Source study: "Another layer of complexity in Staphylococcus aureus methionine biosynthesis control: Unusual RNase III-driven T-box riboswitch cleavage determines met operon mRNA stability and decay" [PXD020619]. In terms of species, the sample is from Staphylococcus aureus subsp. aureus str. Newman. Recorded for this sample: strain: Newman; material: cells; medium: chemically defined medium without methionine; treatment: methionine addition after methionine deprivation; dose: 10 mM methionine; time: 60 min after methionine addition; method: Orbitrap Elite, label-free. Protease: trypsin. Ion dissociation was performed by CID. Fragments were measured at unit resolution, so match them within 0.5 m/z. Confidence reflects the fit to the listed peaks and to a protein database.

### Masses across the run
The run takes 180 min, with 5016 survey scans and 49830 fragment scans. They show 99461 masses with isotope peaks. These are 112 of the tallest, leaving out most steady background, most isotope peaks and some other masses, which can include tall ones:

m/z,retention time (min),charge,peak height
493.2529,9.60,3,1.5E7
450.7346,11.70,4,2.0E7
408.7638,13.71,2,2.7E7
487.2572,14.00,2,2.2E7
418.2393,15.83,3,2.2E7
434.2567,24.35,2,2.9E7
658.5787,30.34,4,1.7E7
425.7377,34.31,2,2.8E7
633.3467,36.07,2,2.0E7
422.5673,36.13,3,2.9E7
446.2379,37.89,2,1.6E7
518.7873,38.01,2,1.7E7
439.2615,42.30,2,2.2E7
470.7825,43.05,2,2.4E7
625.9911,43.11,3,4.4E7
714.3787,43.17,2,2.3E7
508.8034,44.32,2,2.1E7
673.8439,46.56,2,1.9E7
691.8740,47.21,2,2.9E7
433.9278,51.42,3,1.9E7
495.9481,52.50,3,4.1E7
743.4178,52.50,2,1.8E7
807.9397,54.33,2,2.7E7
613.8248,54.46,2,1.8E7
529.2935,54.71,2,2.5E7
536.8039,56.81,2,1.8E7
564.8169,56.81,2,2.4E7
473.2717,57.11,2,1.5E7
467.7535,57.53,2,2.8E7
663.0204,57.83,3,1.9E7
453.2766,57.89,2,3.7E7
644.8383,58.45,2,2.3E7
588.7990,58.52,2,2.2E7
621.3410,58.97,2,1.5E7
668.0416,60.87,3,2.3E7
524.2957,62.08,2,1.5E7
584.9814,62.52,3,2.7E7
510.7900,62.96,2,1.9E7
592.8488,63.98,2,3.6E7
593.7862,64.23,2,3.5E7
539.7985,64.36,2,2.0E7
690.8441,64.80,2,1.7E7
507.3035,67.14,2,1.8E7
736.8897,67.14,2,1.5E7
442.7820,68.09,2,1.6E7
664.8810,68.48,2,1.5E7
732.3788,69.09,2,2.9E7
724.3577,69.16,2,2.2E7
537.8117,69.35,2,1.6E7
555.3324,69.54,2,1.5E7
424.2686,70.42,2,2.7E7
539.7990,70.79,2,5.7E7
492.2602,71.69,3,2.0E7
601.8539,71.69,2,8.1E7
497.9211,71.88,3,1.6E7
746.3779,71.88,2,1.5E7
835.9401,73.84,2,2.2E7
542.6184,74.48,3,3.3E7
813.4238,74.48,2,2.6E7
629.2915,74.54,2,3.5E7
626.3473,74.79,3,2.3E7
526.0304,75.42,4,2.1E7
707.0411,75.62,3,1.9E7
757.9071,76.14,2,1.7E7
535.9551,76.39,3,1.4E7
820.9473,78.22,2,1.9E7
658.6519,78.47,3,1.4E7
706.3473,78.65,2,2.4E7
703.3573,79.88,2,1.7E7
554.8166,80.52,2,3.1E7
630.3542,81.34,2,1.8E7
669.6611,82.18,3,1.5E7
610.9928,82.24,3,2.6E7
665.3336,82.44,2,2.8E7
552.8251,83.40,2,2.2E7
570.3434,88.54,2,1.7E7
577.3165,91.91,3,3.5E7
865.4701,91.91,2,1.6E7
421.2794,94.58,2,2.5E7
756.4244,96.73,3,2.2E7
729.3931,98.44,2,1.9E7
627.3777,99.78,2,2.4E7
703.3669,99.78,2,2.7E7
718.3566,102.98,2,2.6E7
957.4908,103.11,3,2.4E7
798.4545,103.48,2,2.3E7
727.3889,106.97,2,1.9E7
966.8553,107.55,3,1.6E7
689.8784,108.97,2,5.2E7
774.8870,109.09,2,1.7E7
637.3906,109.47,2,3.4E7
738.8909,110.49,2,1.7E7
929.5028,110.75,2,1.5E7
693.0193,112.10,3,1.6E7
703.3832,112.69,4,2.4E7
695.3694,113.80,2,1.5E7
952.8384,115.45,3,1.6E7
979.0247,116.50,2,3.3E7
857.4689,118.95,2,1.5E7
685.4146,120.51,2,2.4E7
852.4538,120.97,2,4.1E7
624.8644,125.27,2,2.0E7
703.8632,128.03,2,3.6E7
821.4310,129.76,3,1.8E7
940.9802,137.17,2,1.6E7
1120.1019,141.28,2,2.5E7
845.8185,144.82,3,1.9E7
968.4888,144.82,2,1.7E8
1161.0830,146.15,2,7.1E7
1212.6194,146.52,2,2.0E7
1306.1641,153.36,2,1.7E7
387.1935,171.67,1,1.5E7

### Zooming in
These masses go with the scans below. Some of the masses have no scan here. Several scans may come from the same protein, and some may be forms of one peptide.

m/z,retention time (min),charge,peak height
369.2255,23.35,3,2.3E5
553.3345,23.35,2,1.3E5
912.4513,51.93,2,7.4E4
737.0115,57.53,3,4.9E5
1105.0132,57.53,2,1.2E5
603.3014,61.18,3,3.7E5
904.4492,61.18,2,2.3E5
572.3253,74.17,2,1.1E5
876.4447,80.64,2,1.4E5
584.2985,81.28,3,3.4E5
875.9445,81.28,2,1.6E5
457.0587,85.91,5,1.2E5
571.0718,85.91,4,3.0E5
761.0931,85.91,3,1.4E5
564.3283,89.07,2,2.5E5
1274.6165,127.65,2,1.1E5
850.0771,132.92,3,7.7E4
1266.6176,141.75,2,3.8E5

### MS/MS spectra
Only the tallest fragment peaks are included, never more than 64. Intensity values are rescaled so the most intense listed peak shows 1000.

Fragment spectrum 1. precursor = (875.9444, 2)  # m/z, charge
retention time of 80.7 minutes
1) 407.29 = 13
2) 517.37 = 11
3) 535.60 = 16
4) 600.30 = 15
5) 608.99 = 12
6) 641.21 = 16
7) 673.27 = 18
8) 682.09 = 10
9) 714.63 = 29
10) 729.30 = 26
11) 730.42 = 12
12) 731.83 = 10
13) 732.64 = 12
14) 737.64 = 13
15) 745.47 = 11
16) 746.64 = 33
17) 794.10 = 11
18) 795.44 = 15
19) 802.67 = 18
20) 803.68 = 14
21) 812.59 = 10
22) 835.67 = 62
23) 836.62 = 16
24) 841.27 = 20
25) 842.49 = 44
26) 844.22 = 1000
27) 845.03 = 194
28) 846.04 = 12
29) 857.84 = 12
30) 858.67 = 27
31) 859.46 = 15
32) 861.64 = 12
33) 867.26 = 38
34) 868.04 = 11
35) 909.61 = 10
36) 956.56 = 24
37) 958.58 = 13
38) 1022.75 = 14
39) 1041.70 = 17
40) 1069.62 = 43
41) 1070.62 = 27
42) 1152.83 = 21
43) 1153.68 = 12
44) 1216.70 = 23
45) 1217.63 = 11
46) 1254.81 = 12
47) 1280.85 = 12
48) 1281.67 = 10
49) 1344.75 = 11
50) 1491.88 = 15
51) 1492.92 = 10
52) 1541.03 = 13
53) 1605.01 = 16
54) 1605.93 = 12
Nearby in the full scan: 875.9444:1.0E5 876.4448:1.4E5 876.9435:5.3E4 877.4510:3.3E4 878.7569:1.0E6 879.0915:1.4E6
Explained peaks: 842.49 b7, 1069.62 b9, 867.26 precursor-H2O²⁺, 746.64 b12²⁺, 1070.62 b9 M+1, 729.30 b6, 956.56 b8, 1216.70 b10, 730.42 b6 M+1, 1217.63 b10 M+1
Shortlist:
#1 REEGQEINLM[Oxidation]QFIK (confidence 0.99)

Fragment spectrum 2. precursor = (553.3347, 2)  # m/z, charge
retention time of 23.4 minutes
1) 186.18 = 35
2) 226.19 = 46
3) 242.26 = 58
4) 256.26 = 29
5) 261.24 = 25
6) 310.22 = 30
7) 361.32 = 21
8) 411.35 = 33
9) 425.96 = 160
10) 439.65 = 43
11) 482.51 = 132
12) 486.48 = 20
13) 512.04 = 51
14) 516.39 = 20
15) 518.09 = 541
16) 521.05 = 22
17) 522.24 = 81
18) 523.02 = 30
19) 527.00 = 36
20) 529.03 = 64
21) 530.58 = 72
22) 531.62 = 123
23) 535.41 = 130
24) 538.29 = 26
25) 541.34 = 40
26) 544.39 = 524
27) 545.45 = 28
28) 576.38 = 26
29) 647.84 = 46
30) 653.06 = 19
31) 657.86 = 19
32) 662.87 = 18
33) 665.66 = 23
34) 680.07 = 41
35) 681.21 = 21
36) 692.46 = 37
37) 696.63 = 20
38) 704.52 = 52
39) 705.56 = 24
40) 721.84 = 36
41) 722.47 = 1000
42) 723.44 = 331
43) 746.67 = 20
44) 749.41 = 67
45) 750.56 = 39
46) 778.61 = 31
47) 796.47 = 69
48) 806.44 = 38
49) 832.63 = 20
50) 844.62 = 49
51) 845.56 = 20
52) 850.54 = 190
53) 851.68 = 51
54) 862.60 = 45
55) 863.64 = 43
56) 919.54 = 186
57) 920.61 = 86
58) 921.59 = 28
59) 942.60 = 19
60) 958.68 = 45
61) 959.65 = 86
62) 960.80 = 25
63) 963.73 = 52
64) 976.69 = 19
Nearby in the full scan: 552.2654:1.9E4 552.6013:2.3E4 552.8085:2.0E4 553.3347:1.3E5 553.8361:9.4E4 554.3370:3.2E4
Explained peaks: 722.47 y6, 518.09 y9²⁺, 544.39 precursor-H2O²⁺, 723.44 y6 M+1, 850.54 y7, 425.96 y7²⁺, 482.51 y8²⁺, 959.65 b9, 796.47 b8, 704.52 y6-H2O, 963.73 y8, 851.68 y7 M+1, 411.35 y3, 778.61 b8-H2O, 310.22 y2, 256.26 b3, 576.38 b6-H2O, 960.80 b9 M+1, 942.60 b9-NH3
Shortlist:
#1 AAIKPITTYK (confidence 0.99)

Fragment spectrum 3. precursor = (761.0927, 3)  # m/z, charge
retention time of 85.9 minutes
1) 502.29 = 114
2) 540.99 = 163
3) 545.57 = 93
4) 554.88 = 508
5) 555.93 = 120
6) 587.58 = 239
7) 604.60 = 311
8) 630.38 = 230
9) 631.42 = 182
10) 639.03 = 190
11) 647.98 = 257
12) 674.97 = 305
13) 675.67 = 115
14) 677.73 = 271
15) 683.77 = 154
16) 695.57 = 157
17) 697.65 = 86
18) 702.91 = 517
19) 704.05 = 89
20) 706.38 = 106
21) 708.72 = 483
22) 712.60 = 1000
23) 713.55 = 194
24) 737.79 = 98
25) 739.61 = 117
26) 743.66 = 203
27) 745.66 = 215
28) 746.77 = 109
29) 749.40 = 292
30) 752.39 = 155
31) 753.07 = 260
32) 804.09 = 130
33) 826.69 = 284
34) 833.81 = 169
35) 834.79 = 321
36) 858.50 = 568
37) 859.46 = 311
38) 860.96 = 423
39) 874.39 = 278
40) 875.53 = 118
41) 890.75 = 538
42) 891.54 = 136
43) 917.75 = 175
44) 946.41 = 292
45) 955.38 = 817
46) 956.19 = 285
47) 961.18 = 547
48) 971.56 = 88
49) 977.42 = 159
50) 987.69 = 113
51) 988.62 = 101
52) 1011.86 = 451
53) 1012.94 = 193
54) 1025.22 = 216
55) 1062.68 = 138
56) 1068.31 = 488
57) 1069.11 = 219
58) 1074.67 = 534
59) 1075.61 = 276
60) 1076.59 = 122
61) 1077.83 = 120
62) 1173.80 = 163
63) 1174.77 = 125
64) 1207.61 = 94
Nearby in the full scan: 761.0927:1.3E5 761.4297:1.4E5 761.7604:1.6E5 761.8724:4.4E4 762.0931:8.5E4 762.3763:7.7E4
Explained peaks: 712.60 y12²⁺, 955.38 y16²⁺ or b17²⁺, 858.50 b8, 890.75 y15²⁺ or b16²⁺, 1074.67 y9, 554.88 b10²⁺, 1068.31 b19²⁺, 708.72 y18³⁺, 1011.86 y17²⁺ or b18²⁺, 859.46 b8 M+1, 604.60 b11²⁺, 674.97 y17³⁺ or b18³⁺, 826.69 b15²⁺, 874.39 y7, 1075.61 y9 M+1, 647.98 b12²⁺, 587.58 y10²⁺, 630.38 y5, 745.66 y6, 743.66 b7, 1173.80 y10, 1174.77 y10 M+1, 875.53 y7 M+1, 502.29 y4 or b5, 987.69 y8, 746.77 y6 M+1, 1207.61 b11, 971.56 b9
Shortlist:
#1 ASTLEIKDLHVSIEDKEILK (confidence 0.99)

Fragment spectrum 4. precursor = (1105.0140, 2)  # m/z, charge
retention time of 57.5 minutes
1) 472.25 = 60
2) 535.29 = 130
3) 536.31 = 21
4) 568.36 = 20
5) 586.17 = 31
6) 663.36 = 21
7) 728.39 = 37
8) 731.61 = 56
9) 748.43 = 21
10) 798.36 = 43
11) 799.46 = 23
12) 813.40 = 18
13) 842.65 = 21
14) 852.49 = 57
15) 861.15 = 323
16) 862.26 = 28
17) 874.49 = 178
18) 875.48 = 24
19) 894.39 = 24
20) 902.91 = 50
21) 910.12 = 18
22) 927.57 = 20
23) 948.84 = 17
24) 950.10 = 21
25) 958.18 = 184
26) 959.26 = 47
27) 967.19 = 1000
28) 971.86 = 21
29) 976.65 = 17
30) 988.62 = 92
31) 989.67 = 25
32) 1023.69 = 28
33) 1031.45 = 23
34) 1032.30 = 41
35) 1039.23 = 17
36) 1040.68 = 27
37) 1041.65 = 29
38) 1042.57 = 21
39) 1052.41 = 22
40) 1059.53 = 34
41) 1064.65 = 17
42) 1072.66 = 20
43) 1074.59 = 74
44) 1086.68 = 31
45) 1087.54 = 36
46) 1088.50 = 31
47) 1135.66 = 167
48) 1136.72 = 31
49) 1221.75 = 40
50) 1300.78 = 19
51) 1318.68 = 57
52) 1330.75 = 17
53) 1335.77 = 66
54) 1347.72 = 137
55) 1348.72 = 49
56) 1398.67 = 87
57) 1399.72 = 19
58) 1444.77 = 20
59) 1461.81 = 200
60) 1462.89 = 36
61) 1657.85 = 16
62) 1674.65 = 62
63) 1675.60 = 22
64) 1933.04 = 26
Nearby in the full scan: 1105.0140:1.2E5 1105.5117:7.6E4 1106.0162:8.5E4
Explained peaks: 967.19 y17²⁺, 861.15 y15²⁺, 1461.81 y12, 958.18 y17-H2O²⁺, 874.49 y7, 1135.66 y9, 1347.72 y11, 535.29 y4, 988.62 y8, 1074.59 b10, 1335.77 b12, 1674.65 b15, 1318.68 b12-NH3, 731.61 y12²⁺, 1348.72 y11 M+1, 1221.75 b11, 1462.89 y12 M+1, 1136.72 y9 M+1, 1933.04 y17, 989.67 y8 M+1, 875.48 y7 M+1, 1675.60 b15 M+1, 748.43 b7, 536.31 y4 M+1, 663.36 y5, 1444.77 y12-NH3, 1330.75 y11-NH3, 1657.85 b15-NH3
Shortlist:
#1 YLPDGSDNPDFNPNKPQYK (confidence 0.99)

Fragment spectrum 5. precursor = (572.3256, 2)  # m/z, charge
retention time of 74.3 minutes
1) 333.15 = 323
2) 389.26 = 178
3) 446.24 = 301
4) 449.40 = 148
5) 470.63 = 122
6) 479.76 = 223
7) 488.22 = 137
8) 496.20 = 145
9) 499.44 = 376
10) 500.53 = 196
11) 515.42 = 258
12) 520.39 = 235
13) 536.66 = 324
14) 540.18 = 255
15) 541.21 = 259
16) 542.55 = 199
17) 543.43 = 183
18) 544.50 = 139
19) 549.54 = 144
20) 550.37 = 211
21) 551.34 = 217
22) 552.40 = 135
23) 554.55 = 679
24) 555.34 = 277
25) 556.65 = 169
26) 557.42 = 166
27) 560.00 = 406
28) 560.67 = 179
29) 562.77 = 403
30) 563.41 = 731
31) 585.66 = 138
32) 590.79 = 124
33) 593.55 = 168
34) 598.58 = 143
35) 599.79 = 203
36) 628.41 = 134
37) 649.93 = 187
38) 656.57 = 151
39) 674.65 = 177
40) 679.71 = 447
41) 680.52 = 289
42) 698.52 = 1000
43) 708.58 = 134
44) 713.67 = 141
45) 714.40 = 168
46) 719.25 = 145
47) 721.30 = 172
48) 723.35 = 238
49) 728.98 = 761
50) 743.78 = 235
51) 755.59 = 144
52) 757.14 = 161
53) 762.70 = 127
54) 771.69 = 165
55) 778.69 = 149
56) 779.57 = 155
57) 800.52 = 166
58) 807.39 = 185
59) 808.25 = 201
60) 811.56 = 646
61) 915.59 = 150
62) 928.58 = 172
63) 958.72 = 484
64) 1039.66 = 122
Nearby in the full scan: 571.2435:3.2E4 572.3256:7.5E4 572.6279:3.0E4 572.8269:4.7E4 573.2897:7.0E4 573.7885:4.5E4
Explained peaks: 698.52 y6, 563.41 precursor-H2O²⁺, 811.56 y7, 958.72 y8, 333.15 b3, 446.24 b4, 389.26 y3, 488.22 y4
Shortlist:
#1 NAM[Oxidation]LPIVLEK (confidence 0.99)

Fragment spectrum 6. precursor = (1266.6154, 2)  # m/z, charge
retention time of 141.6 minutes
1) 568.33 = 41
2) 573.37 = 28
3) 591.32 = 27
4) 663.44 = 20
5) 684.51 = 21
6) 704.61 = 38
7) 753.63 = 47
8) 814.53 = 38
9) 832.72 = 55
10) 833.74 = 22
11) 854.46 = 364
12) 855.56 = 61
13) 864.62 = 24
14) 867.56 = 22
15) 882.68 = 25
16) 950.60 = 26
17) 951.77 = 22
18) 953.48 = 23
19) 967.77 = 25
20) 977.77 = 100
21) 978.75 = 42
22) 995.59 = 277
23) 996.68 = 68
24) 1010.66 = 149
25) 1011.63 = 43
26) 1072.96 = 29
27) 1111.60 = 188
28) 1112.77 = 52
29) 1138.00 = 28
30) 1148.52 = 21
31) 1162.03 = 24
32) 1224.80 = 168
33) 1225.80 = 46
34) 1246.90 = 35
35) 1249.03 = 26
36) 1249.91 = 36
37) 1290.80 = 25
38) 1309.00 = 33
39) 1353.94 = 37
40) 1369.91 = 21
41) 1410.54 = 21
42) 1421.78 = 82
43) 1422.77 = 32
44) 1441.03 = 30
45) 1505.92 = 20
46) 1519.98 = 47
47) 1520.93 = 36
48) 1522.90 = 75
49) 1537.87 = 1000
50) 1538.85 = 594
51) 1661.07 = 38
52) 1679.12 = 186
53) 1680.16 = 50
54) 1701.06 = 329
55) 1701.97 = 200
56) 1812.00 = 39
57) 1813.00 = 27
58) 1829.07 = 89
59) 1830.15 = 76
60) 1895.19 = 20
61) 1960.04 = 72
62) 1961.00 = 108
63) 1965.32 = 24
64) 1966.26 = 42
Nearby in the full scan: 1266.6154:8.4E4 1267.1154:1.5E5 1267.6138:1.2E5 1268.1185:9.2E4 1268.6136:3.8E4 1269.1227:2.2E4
Explained peaks: 1537.87 y14, 1538.85 y14 M+1, 854.46 y7, 1701.06 y15, 995.59 b9, 1701.97 y15 M+1, 1111.60 y10, 1679.12 b16, 1224.80 y11, 1010.66 y9, 977.77 b9-H2O, 1829.07 y16, 1421.78 b13, 1830.15 y16 M+1, 1522.90 b14, 1960.04 y17, 996.68 b9 M+1, 855.56 y7 M+1, 832.72 b8, 1112.77 y10 M+1, 1680.16 b16 M+1, 1519.98 y14-H2O, 753.63 y6, 1225.80 y11 M+1, 1011.63 y9 M+1, 568.33 y4, 1812.00 y16-NH3, 1661.07 b16-H2O, 814.53 b8-H2O, 704.61 b7, 1353.94 y12, 1441.03 y13, 573.37 b6, 1813.00 y16-NH3 M+1, 967.77 a9, 1290.80 b12-H2O, 1965.32 b19, 953.48 y8, 833.74 b8 M+1, 1505.92 b14-NH3
Shortlist:
#1 AGLFLAMQYPSEITGVTNADFMR (confidence 0.99)

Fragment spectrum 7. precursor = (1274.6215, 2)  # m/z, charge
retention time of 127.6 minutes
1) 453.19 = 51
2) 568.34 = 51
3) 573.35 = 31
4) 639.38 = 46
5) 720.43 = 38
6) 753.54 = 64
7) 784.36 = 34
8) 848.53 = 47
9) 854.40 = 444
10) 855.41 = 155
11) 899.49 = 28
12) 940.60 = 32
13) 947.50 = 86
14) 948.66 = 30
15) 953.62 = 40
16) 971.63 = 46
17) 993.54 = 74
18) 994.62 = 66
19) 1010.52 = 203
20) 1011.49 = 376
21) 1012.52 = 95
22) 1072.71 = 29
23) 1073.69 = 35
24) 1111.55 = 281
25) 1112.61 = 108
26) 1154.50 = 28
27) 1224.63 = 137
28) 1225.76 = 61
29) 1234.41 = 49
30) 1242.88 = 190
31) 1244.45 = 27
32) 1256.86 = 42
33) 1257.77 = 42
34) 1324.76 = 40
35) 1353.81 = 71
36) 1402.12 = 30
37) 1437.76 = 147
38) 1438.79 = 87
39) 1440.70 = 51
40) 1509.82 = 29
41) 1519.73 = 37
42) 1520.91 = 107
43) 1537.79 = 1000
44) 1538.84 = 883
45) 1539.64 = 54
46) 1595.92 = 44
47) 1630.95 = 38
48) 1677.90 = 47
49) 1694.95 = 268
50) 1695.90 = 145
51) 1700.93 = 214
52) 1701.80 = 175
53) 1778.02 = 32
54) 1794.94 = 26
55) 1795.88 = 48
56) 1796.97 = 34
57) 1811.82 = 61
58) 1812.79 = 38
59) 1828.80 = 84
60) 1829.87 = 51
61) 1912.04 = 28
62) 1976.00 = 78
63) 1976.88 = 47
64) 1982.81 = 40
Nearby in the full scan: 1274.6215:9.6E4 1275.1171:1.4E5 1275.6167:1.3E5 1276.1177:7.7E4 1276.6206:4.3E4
Compared with scan 6, this peptide measures about 16.01 Da heavier. Shared peaks include scan 6's y9, y10, y11, y12, y13, y14, y15 and y16. Moved by the same mass: scan 6's b7 to 720.43, b8 to 848.53, b9 to 1011.49, b13 to 1437.76, b16 to 1694.95.
Explained peaks: 1537.79 y14, 854.40 y7, 1011.49 b9, 1111.55 y10, 1694.95 b16, 1700.93 y15, 1010.52 y9, 1701.80 y15 M+1, 855.41 y7 M+1, 1437.76 b13, 1695.90 b16 M+1, 1224.63 y11, 1112.61 y10 M+1, 1520.91 b14-H2O, 1012.52 b9 M+1, 1438.79 b13 M+1, 1828.80 y16, 1976.00 y17, 1353.81 y12, 753.54 y6, 1225.76 y11 M+1, 1811.82 y16-NH3, 1440.70 y13, 453.19 y3, 568.34 y4, 1829.87 y16 M+1, 1795.88 b17, 848.53 b8, 1976.88 y17 M+1, 1677.90 b16-NH3, 639.38 y5, 1595.92 b15, 953.62 y8, 1324.76 b12, 720.43 b7, 1812.79 y16-NH3 M+1, 1519.73 y14-H2O, 1796.97 b17 M+1, 1778.02 b17-H2O, 573.35 b6
Shortlist:
#1 AGLFLAM[Oxidation]QYPSEITGVTNADFMR (confidence 0.90)

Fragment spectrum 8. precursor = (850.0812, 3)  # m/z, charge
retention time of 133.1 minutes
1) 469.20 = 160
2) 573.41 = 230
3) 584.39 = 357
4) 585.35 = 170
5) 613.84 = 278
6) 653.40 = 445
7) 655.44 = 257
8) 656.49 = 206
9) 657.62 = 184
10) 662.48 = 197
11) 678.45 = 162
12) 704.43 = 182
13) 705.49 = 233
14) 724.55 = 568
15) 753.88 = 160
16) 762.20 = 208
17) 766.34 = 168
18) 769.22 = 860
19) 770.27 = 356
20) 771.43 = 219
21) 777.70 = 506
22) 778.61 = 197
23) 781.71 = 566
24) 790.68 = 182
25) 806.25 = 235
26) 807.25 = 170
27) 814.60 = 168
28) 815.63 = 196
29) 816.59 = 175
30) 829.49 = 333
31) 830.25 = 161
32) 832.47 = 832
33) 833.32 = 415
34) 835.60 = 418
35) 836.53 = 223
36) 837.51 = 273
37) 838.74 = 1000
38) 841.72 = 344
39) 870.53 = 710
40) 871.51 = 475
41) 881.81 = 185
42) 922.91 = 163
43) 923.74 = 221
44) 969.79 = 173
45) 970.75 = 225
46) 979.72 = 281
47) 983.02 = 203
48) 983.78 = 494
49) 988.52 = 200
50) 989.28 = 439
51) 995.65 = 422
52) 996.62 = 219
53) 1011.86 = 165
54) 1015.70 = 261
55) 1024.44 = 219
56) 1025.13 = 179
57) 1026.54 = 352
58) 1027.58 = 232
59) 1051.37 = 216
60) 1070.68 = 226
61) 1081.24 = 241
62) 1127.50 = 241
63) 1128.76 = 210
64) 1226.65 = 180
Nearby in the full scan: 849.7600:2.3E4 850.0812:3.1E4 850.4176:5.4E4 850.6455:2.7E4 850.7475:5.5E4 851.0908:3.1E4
Compared with scan 6, this peptide measures about 16.01 Da heavier. Shared peaks include that scan's b6, b7, b8 and b9. Shifted by that mass: scan 6's y4 to 584.39, y6 to 769.22, y7 to 870.53, y9 to 1026.54, y10 to 1127.50.
Explained peaks: 769.22 y6, 832.47 b8, 870.53 y7, 781.71 b15-H2O²⁺, 777.70 y14²⁺, 871.51 y7 M+1, 995.65 b9, 833.32 b8 M+1, 584.39 y4, 770.27 y6 M+1, 1026.54 y9, 655.44 y5, 1127.50 y10, 1027.58 y9 M+1, 573.41 b6, 1024.44 y18²⁺, 996.62 b9 M+1, 762.20 b14²⁺, 983.02 b19²⁺, 988.52 y17²⁺, 790.68 b15²⁺, 704.43 b7, 585.35 y4 M+1, 814.60 b8-H2O, 922.91 y16²⁺, 469.20 y3
Shortlist:
#1 AGLFLAMQYPSEITGVTNADFM[Oxidation]R (confidence 0.99)

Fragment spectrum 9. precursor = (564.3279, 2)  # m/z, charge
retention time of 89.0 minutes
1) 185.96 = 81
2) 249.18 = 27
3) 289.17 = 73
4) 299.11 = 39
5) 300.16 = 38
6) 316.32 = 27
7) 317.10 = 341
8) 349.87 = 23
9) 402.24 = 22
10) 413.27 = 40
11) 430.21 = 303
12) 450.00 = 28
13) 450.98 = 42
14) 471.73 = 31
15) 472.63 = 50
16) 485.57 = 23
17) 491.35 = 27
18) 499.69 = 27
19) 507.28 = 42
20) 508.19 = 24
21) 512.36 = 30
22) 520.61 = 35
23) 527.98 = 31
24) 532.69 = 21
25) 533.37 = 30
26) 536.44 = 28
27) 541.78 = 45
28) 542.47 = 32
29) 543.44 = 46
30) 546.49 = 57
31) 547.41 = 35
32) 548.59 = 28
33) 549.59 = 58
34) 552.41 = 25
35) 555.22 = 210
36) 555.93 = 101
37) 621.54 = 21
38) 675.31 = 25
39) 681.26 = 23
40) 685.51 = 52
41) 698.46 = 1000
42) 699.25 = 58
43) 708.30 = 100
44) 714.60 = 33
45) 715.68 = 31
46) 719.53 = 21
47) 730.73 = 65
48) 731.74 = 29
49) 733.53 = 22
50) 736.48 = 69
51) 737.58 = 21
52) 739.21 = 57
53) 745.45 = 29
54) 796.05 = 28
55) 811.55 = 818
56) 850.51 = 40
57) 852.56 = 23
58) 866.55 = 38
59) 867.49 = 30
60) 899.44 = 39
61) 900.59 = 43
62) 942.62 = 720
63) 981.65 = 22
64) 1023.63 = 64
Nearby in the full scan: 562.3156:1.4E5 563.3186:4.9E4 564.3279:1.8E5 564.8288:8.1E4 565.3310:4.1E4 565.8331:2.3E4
Compared with scan 5, the neutral mass is about 16.00 Da lighter. The peaks in common include scan 5's y6 and y7. Moved by the same mass: that scan's b3 to 317.10, b4 to 430.21, y8 to 942.62.
Explained peaks: 698.46 y6, 811.55 y7, 942.62 y8, 317.10 b3, 430.21 b4, 555.22 precursor-H2O²⁺, 185.96 b2, 289.17 a3, 413.27 b4-NH3, 299.11 b3-H2O, 852.56 b8, 981.65 b9, 402.24 a4
Shortlist:
#1 NAMLPIVLEK (confidence 0.99)

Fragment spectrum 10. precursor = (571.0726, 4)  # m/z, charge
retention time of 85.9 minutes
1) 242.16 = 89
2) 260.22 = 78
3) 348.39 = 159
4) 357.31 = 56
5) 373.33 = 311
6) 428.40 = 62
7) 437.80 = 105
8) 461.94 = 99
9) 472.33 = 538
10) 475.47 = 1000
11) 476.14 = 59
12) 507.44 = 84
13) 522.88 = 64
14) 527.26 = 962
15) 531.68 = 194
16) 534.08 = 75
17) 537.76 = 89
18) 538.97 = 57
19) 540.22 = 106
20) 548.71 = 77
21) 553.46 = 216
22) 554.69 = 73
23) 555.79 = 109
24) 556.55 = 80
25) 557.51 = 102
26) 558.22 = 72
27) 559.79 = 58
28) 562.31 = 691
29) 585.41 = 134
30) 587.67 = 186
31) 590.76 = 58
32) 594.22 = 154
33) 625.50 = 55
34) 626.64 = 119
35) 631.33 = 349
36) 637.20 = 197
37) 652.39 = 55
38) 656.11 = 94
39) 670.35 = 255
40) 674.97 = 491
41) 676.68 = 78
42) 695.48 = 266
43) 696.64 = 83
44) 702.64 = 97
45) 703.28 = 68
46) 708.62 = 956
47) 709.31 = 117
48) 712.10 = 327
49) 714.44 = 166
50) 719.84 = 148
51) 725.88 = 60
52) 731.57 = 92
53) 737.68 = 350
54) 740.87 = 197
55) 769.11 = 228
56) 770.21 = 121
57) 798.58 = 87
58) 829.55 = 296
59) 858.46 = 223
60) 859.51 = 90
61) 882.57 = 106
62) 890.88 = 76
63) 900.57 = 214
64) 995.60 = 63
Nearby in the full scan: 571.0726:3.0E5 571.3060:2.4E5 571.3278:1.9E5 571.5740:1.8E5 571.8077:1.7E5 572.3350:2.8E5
The same neutral mass as scan 3, in a different charge state and at about the same time. Recurring here: scan 3's b8, y10²⁺ and y18³⁺.
Explained peaks: 475.47 y12³⁺, 708.62 y18³⁺, 674.97 y17³⁺ or b18³⁺, 737.68 y19³⁺, 373.33 y3 or b4, 695.48 b13-H2O²⁺, 769.11 b14²⁺, 858.46 b8, 637.20 b17³⁺ or y16³⁺, 587.67 y10²⁺, 594.22 y15³⁺ or b16³⁺, 437.80 y7²⁺ or y11³⁺, 656.11 y11²⁺, 859.51 b8 M+1, 242.16 b3-H2O or y2-H2O
Shortlist:
#1 ASTLEIKDLHVSIEDKEILK (confidence 0.99)

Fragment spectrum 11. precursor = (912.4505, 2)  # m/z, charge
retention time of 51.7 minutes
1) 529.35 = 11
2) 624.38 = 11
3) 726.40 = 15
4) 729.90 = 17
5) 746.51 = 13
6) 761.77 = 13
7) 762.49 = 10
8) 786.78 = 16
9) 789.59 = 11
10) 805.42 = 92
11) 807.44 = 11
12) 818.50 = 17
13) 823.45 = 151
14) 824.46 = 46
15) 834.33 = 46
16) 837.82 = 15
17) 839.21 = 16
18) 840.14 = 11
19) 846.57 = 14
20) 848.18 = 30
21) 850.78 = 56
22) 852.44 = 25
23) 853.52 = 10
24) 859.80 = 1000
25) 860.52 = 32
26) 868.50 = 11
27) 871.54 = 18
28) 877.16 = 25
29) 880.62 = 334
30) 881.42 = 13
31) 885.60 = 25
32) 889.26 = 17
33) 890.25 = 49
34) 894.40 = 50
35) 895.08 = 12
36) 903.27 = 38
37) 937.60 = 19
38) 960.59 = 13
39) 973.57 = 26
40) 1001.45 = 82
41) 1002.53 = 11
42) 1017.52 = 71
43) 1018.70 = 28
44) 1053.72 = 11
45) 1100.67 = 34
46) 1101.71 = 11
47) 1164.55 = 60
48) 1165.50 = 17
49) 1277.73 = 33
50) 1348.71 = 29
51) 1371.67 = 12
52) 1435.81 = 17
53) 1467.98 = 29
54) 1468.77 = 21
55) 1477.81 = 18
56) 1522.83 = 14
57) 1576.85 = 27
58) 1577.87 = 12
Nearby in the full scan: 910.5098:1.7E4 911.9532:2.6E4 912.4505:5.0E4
Explained peaks: 859.80 y16-H2O²⁺, 823.45 y7, 805.42 y7-H2O, 1001.45 b10, 1017.52 y9, 1164.55 y10, 824.46 y7 M+1, 1277.73 y11, 1018.70 y9 M+1, 1576.85 b15, 973.57 a10, 1165.50 y10 M+1, 1577.87 b15 M+1, 807.44 b8, 1002.53 b10 M+1
Shortlist:
#1 STLSSAIM[Oxidation]GHPSYEVTK (confidence 0.99)

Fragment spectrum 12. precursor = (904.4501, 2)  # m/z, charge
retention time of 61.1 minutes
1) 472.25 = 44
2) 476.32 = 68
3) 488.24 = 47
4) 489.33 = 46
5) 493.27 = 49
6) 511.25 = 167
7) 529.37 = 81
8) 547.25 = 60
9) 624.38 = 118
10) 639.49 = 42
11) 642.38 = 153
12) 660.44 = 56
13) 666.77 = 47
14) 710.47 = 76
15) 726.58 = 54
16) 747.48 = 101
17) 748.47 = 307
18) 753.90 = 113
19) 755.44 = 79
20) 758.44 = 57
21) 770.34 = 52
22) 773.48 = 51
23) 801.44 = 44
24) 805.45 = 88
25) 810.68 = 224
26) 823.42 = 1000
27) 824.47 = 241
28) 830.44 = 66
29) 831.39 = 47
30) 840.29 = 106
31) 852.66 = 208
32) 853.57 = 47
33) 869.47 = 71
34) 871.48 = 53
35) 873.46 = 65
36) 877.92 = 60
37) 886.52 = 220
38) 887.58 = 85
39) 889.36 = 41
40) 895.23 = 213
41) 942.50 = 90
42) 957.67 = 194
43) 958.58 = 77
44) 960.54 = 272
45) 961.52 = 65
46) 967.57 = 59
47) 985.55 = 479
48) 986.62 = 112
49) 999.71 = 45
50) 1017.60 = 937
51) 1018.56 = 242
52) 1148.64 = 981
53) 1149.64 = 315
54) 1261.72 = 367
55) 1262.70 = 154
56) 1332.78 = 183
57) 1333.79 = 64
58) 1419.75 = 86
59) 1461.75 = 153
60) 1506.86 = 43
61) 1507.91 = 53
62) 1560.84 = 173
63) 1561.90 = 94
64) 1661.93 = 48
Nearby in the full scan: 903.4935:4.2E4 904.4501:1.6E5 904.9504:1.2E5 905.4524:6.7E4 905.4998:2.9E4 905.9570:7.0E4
Compared with scan 11, the neutral mass is about 16.00 Da lighter. Recurring here: scan 11's y7 and y9. Shifted by that mass: scan 11's b10 to 985.55, b15 to 1560.84, y10 to 1148.64, y11 to 1261.72.
Explained peaks: 823.42 y7, 1148.64 y10, 1017.60 y9, 985.55 b10, 1261.72 y11, 1149.64 y10 M+1, 960.54 y8, 1018.56 y9 M+1, 824.47 y7 M+1, 810.68 y15²⁺, 1332.78 y12, 1560.84 b15, 1262.70 y11 M+1, 642.38 b7-H2O, 1461.75 b14, 753.90 y14²⁺, 986.62 b10 M+1, 1561.90 b15 M+1, 942.50 y8-H2O, 805.45 y7-H2O, 1419.75 y13, 529.37 b6-H2O, 710.47 y13²⁺, 830.44 b9-H2O, 961.52 y8 M+1, 1333.79 y12 M+1, 547.25 b6, 967.57 b10-H2O, 660.44 b7, 726.58 y6, 773.48 b8-H2O, 1661.93 b16, 999.71 y9-H2O, 1506.86 y14, 639.49 y5
Shortlist:
#1 STLSSAIMGHPSYEVTK (confidence 0.99)

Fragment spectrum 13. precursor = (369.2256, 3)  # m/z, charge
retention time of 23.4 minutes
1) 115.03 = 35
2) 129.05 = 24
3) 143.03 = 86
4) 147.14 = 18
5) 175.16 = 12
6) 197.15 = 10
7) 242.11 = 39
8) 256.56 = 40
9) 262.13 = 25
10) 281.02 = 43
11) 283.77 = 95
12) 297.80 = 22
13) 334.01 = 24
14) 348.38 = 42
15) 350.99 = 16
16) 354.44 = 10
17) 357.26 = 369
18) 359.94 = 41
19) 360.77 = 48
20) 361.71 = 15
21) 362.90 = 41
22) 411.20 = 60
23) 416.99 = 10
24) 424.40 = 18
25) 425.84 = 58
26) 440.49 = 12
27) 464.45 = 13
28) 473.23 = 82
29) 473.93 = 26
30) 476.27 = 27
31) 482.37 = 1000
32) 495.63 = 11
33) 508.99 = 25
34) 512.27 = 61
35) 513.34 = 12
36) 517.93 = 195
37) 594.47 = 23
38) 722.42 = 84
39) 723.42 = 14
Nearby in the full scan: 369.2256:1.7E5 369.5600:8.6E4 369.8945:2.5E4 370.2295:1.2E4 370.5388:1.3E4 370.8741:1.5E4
The same neutral mass as scan 2, at another charge and at about the same time. Shared peaks include that scan's y3, y6, y7²⁺, y8²⁺ and y9²⁺.
Explained peaks: 482.37 y8²⁺, 517.93 y9²⁺, 143.03 b2, 722.42 y6, 473.23 y8-H2O²⁺, 512.27 y4, 411.20 y3, 425.84 y7²⁺, 348.38 b7²⁺, 115.03 a2, 508.99 y9-H2O²⁺, 594.47 b6, 297.80 b6²⁺, 723.42 y6 M+1, 513.34 y4 M+1
Shortlist:
#1 AAIKPITTYK (confidence 0.99)

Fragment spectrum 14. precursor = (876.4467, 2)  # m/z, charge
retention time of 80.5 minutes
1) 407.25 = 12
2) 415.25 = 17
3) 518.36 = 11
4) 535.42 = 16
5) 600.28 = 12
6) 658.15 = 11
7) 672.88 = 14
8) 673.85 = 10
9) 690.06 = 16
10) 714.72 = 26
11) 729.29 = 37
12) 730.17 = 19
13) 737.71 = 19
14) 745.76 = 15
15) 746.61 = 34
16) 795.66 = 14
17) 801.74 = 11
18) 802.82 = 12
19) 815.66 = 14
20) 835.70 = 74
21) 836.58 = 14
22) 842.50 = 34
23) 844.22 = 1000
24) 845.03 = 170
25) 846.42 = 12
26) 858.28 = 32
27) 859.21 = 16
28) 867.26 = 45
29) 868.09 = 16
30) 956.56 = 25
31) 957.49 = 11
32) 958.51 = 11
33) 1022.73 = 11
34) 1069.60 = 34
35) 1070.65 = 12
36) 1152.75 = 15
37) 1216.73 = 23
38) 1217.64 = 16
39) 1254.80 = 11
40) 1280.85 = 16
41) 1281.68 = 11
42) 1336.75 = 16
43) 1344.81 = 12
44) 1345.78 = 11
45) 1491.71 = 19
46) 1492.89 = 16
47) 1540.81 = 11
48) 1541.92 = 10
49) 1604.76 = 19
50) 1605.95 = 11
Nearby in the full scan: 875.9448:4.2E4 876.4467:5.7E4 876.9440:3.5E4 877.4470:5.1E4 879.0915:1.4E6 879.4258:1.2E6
Explained peaks: 867.26 precursor-H2O²⁺, 729.29 b6, 1069.60 b9, 746.61 b12²⁺, 842.50 b7, 956.56 b8, 1216.73 b10, 730.17 b6 M+1, 535.42 y4, 1217.64 b10 M+1, 1070.65 b9 M+1, 957.49 b8 M+1
Shortlist:
#1 REEGQEINLM[Oxidation]QFIK via the M+1 peak (confidence 0.99)

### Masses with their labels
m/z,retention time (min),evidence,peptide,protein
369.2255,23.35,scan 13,AAIKPITTYK,leuD
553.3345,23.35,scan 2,AAIKPITTYK,leuD
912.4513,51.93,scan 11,STLSSAIM[Oxidation]GHPSYEVTK,sufC
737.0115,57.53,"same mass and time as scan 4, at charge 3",YLPDGSDNPDFNPNKPQYK,leuD
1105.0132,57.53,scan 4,YLPDGSDNPDFNPNKPQYK,leuD
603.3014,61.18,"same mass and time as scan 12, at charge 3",STLSSAIMGHPSYEVTK,sufC
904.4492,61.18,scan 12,STLSSAIMGHPSYEVTK,sufC
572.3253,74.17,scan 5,NAM[Oxidation]LPIVLEK,leuD
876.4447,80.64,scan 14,REEGQEINLM[Oxidation]QFIK via the M+1 peak,sufC
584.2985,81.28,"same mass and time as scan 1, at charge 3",REEGQEINLM[Oxidation]QFIK,sufC
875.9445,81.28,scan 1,REEGQEINLM[Oxidation]QFIK,sufC
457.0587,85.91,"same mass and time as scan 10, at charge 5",ASTLEIKDLHVSIEDKEILK,sufC
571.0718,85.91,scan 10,ASTLEIKDLHVSIEDKEILK,sufC
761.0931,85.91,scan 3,ASTLEIKDLHVSIEDKEILK,sufC
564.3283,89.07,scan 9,NAMLPIVLEK,leuD
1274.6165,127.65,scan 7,AGLFLAM[Oxidation]QYPSEITGVTNADFMR,sufC
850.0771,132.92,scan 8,AGLFLAMQYPSEITGVTNADFM[Oxidation]R,sufC
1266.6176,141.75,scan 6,AGLFLAMQYPSEITGVTNADFMR,sufC

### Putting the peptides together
- Scans 1, 3, 6, 7, 8, 10, 11, 12 and 14: 4 peptides of FeS assembly ATPase SufC (sufC, A0A0H3K7Q2). These scans cover residues 2-21, 44-60, 81-103 and 110-123 of its 253 residues.
- Scans 2, 4, 5, 9 and 13: 3 peptides of 3-isopropylmalate dehydratase small subunit (leuD, A6QIQ6). These scans cover residues 2-11, 51-69 and 117-126 of its 190 residues.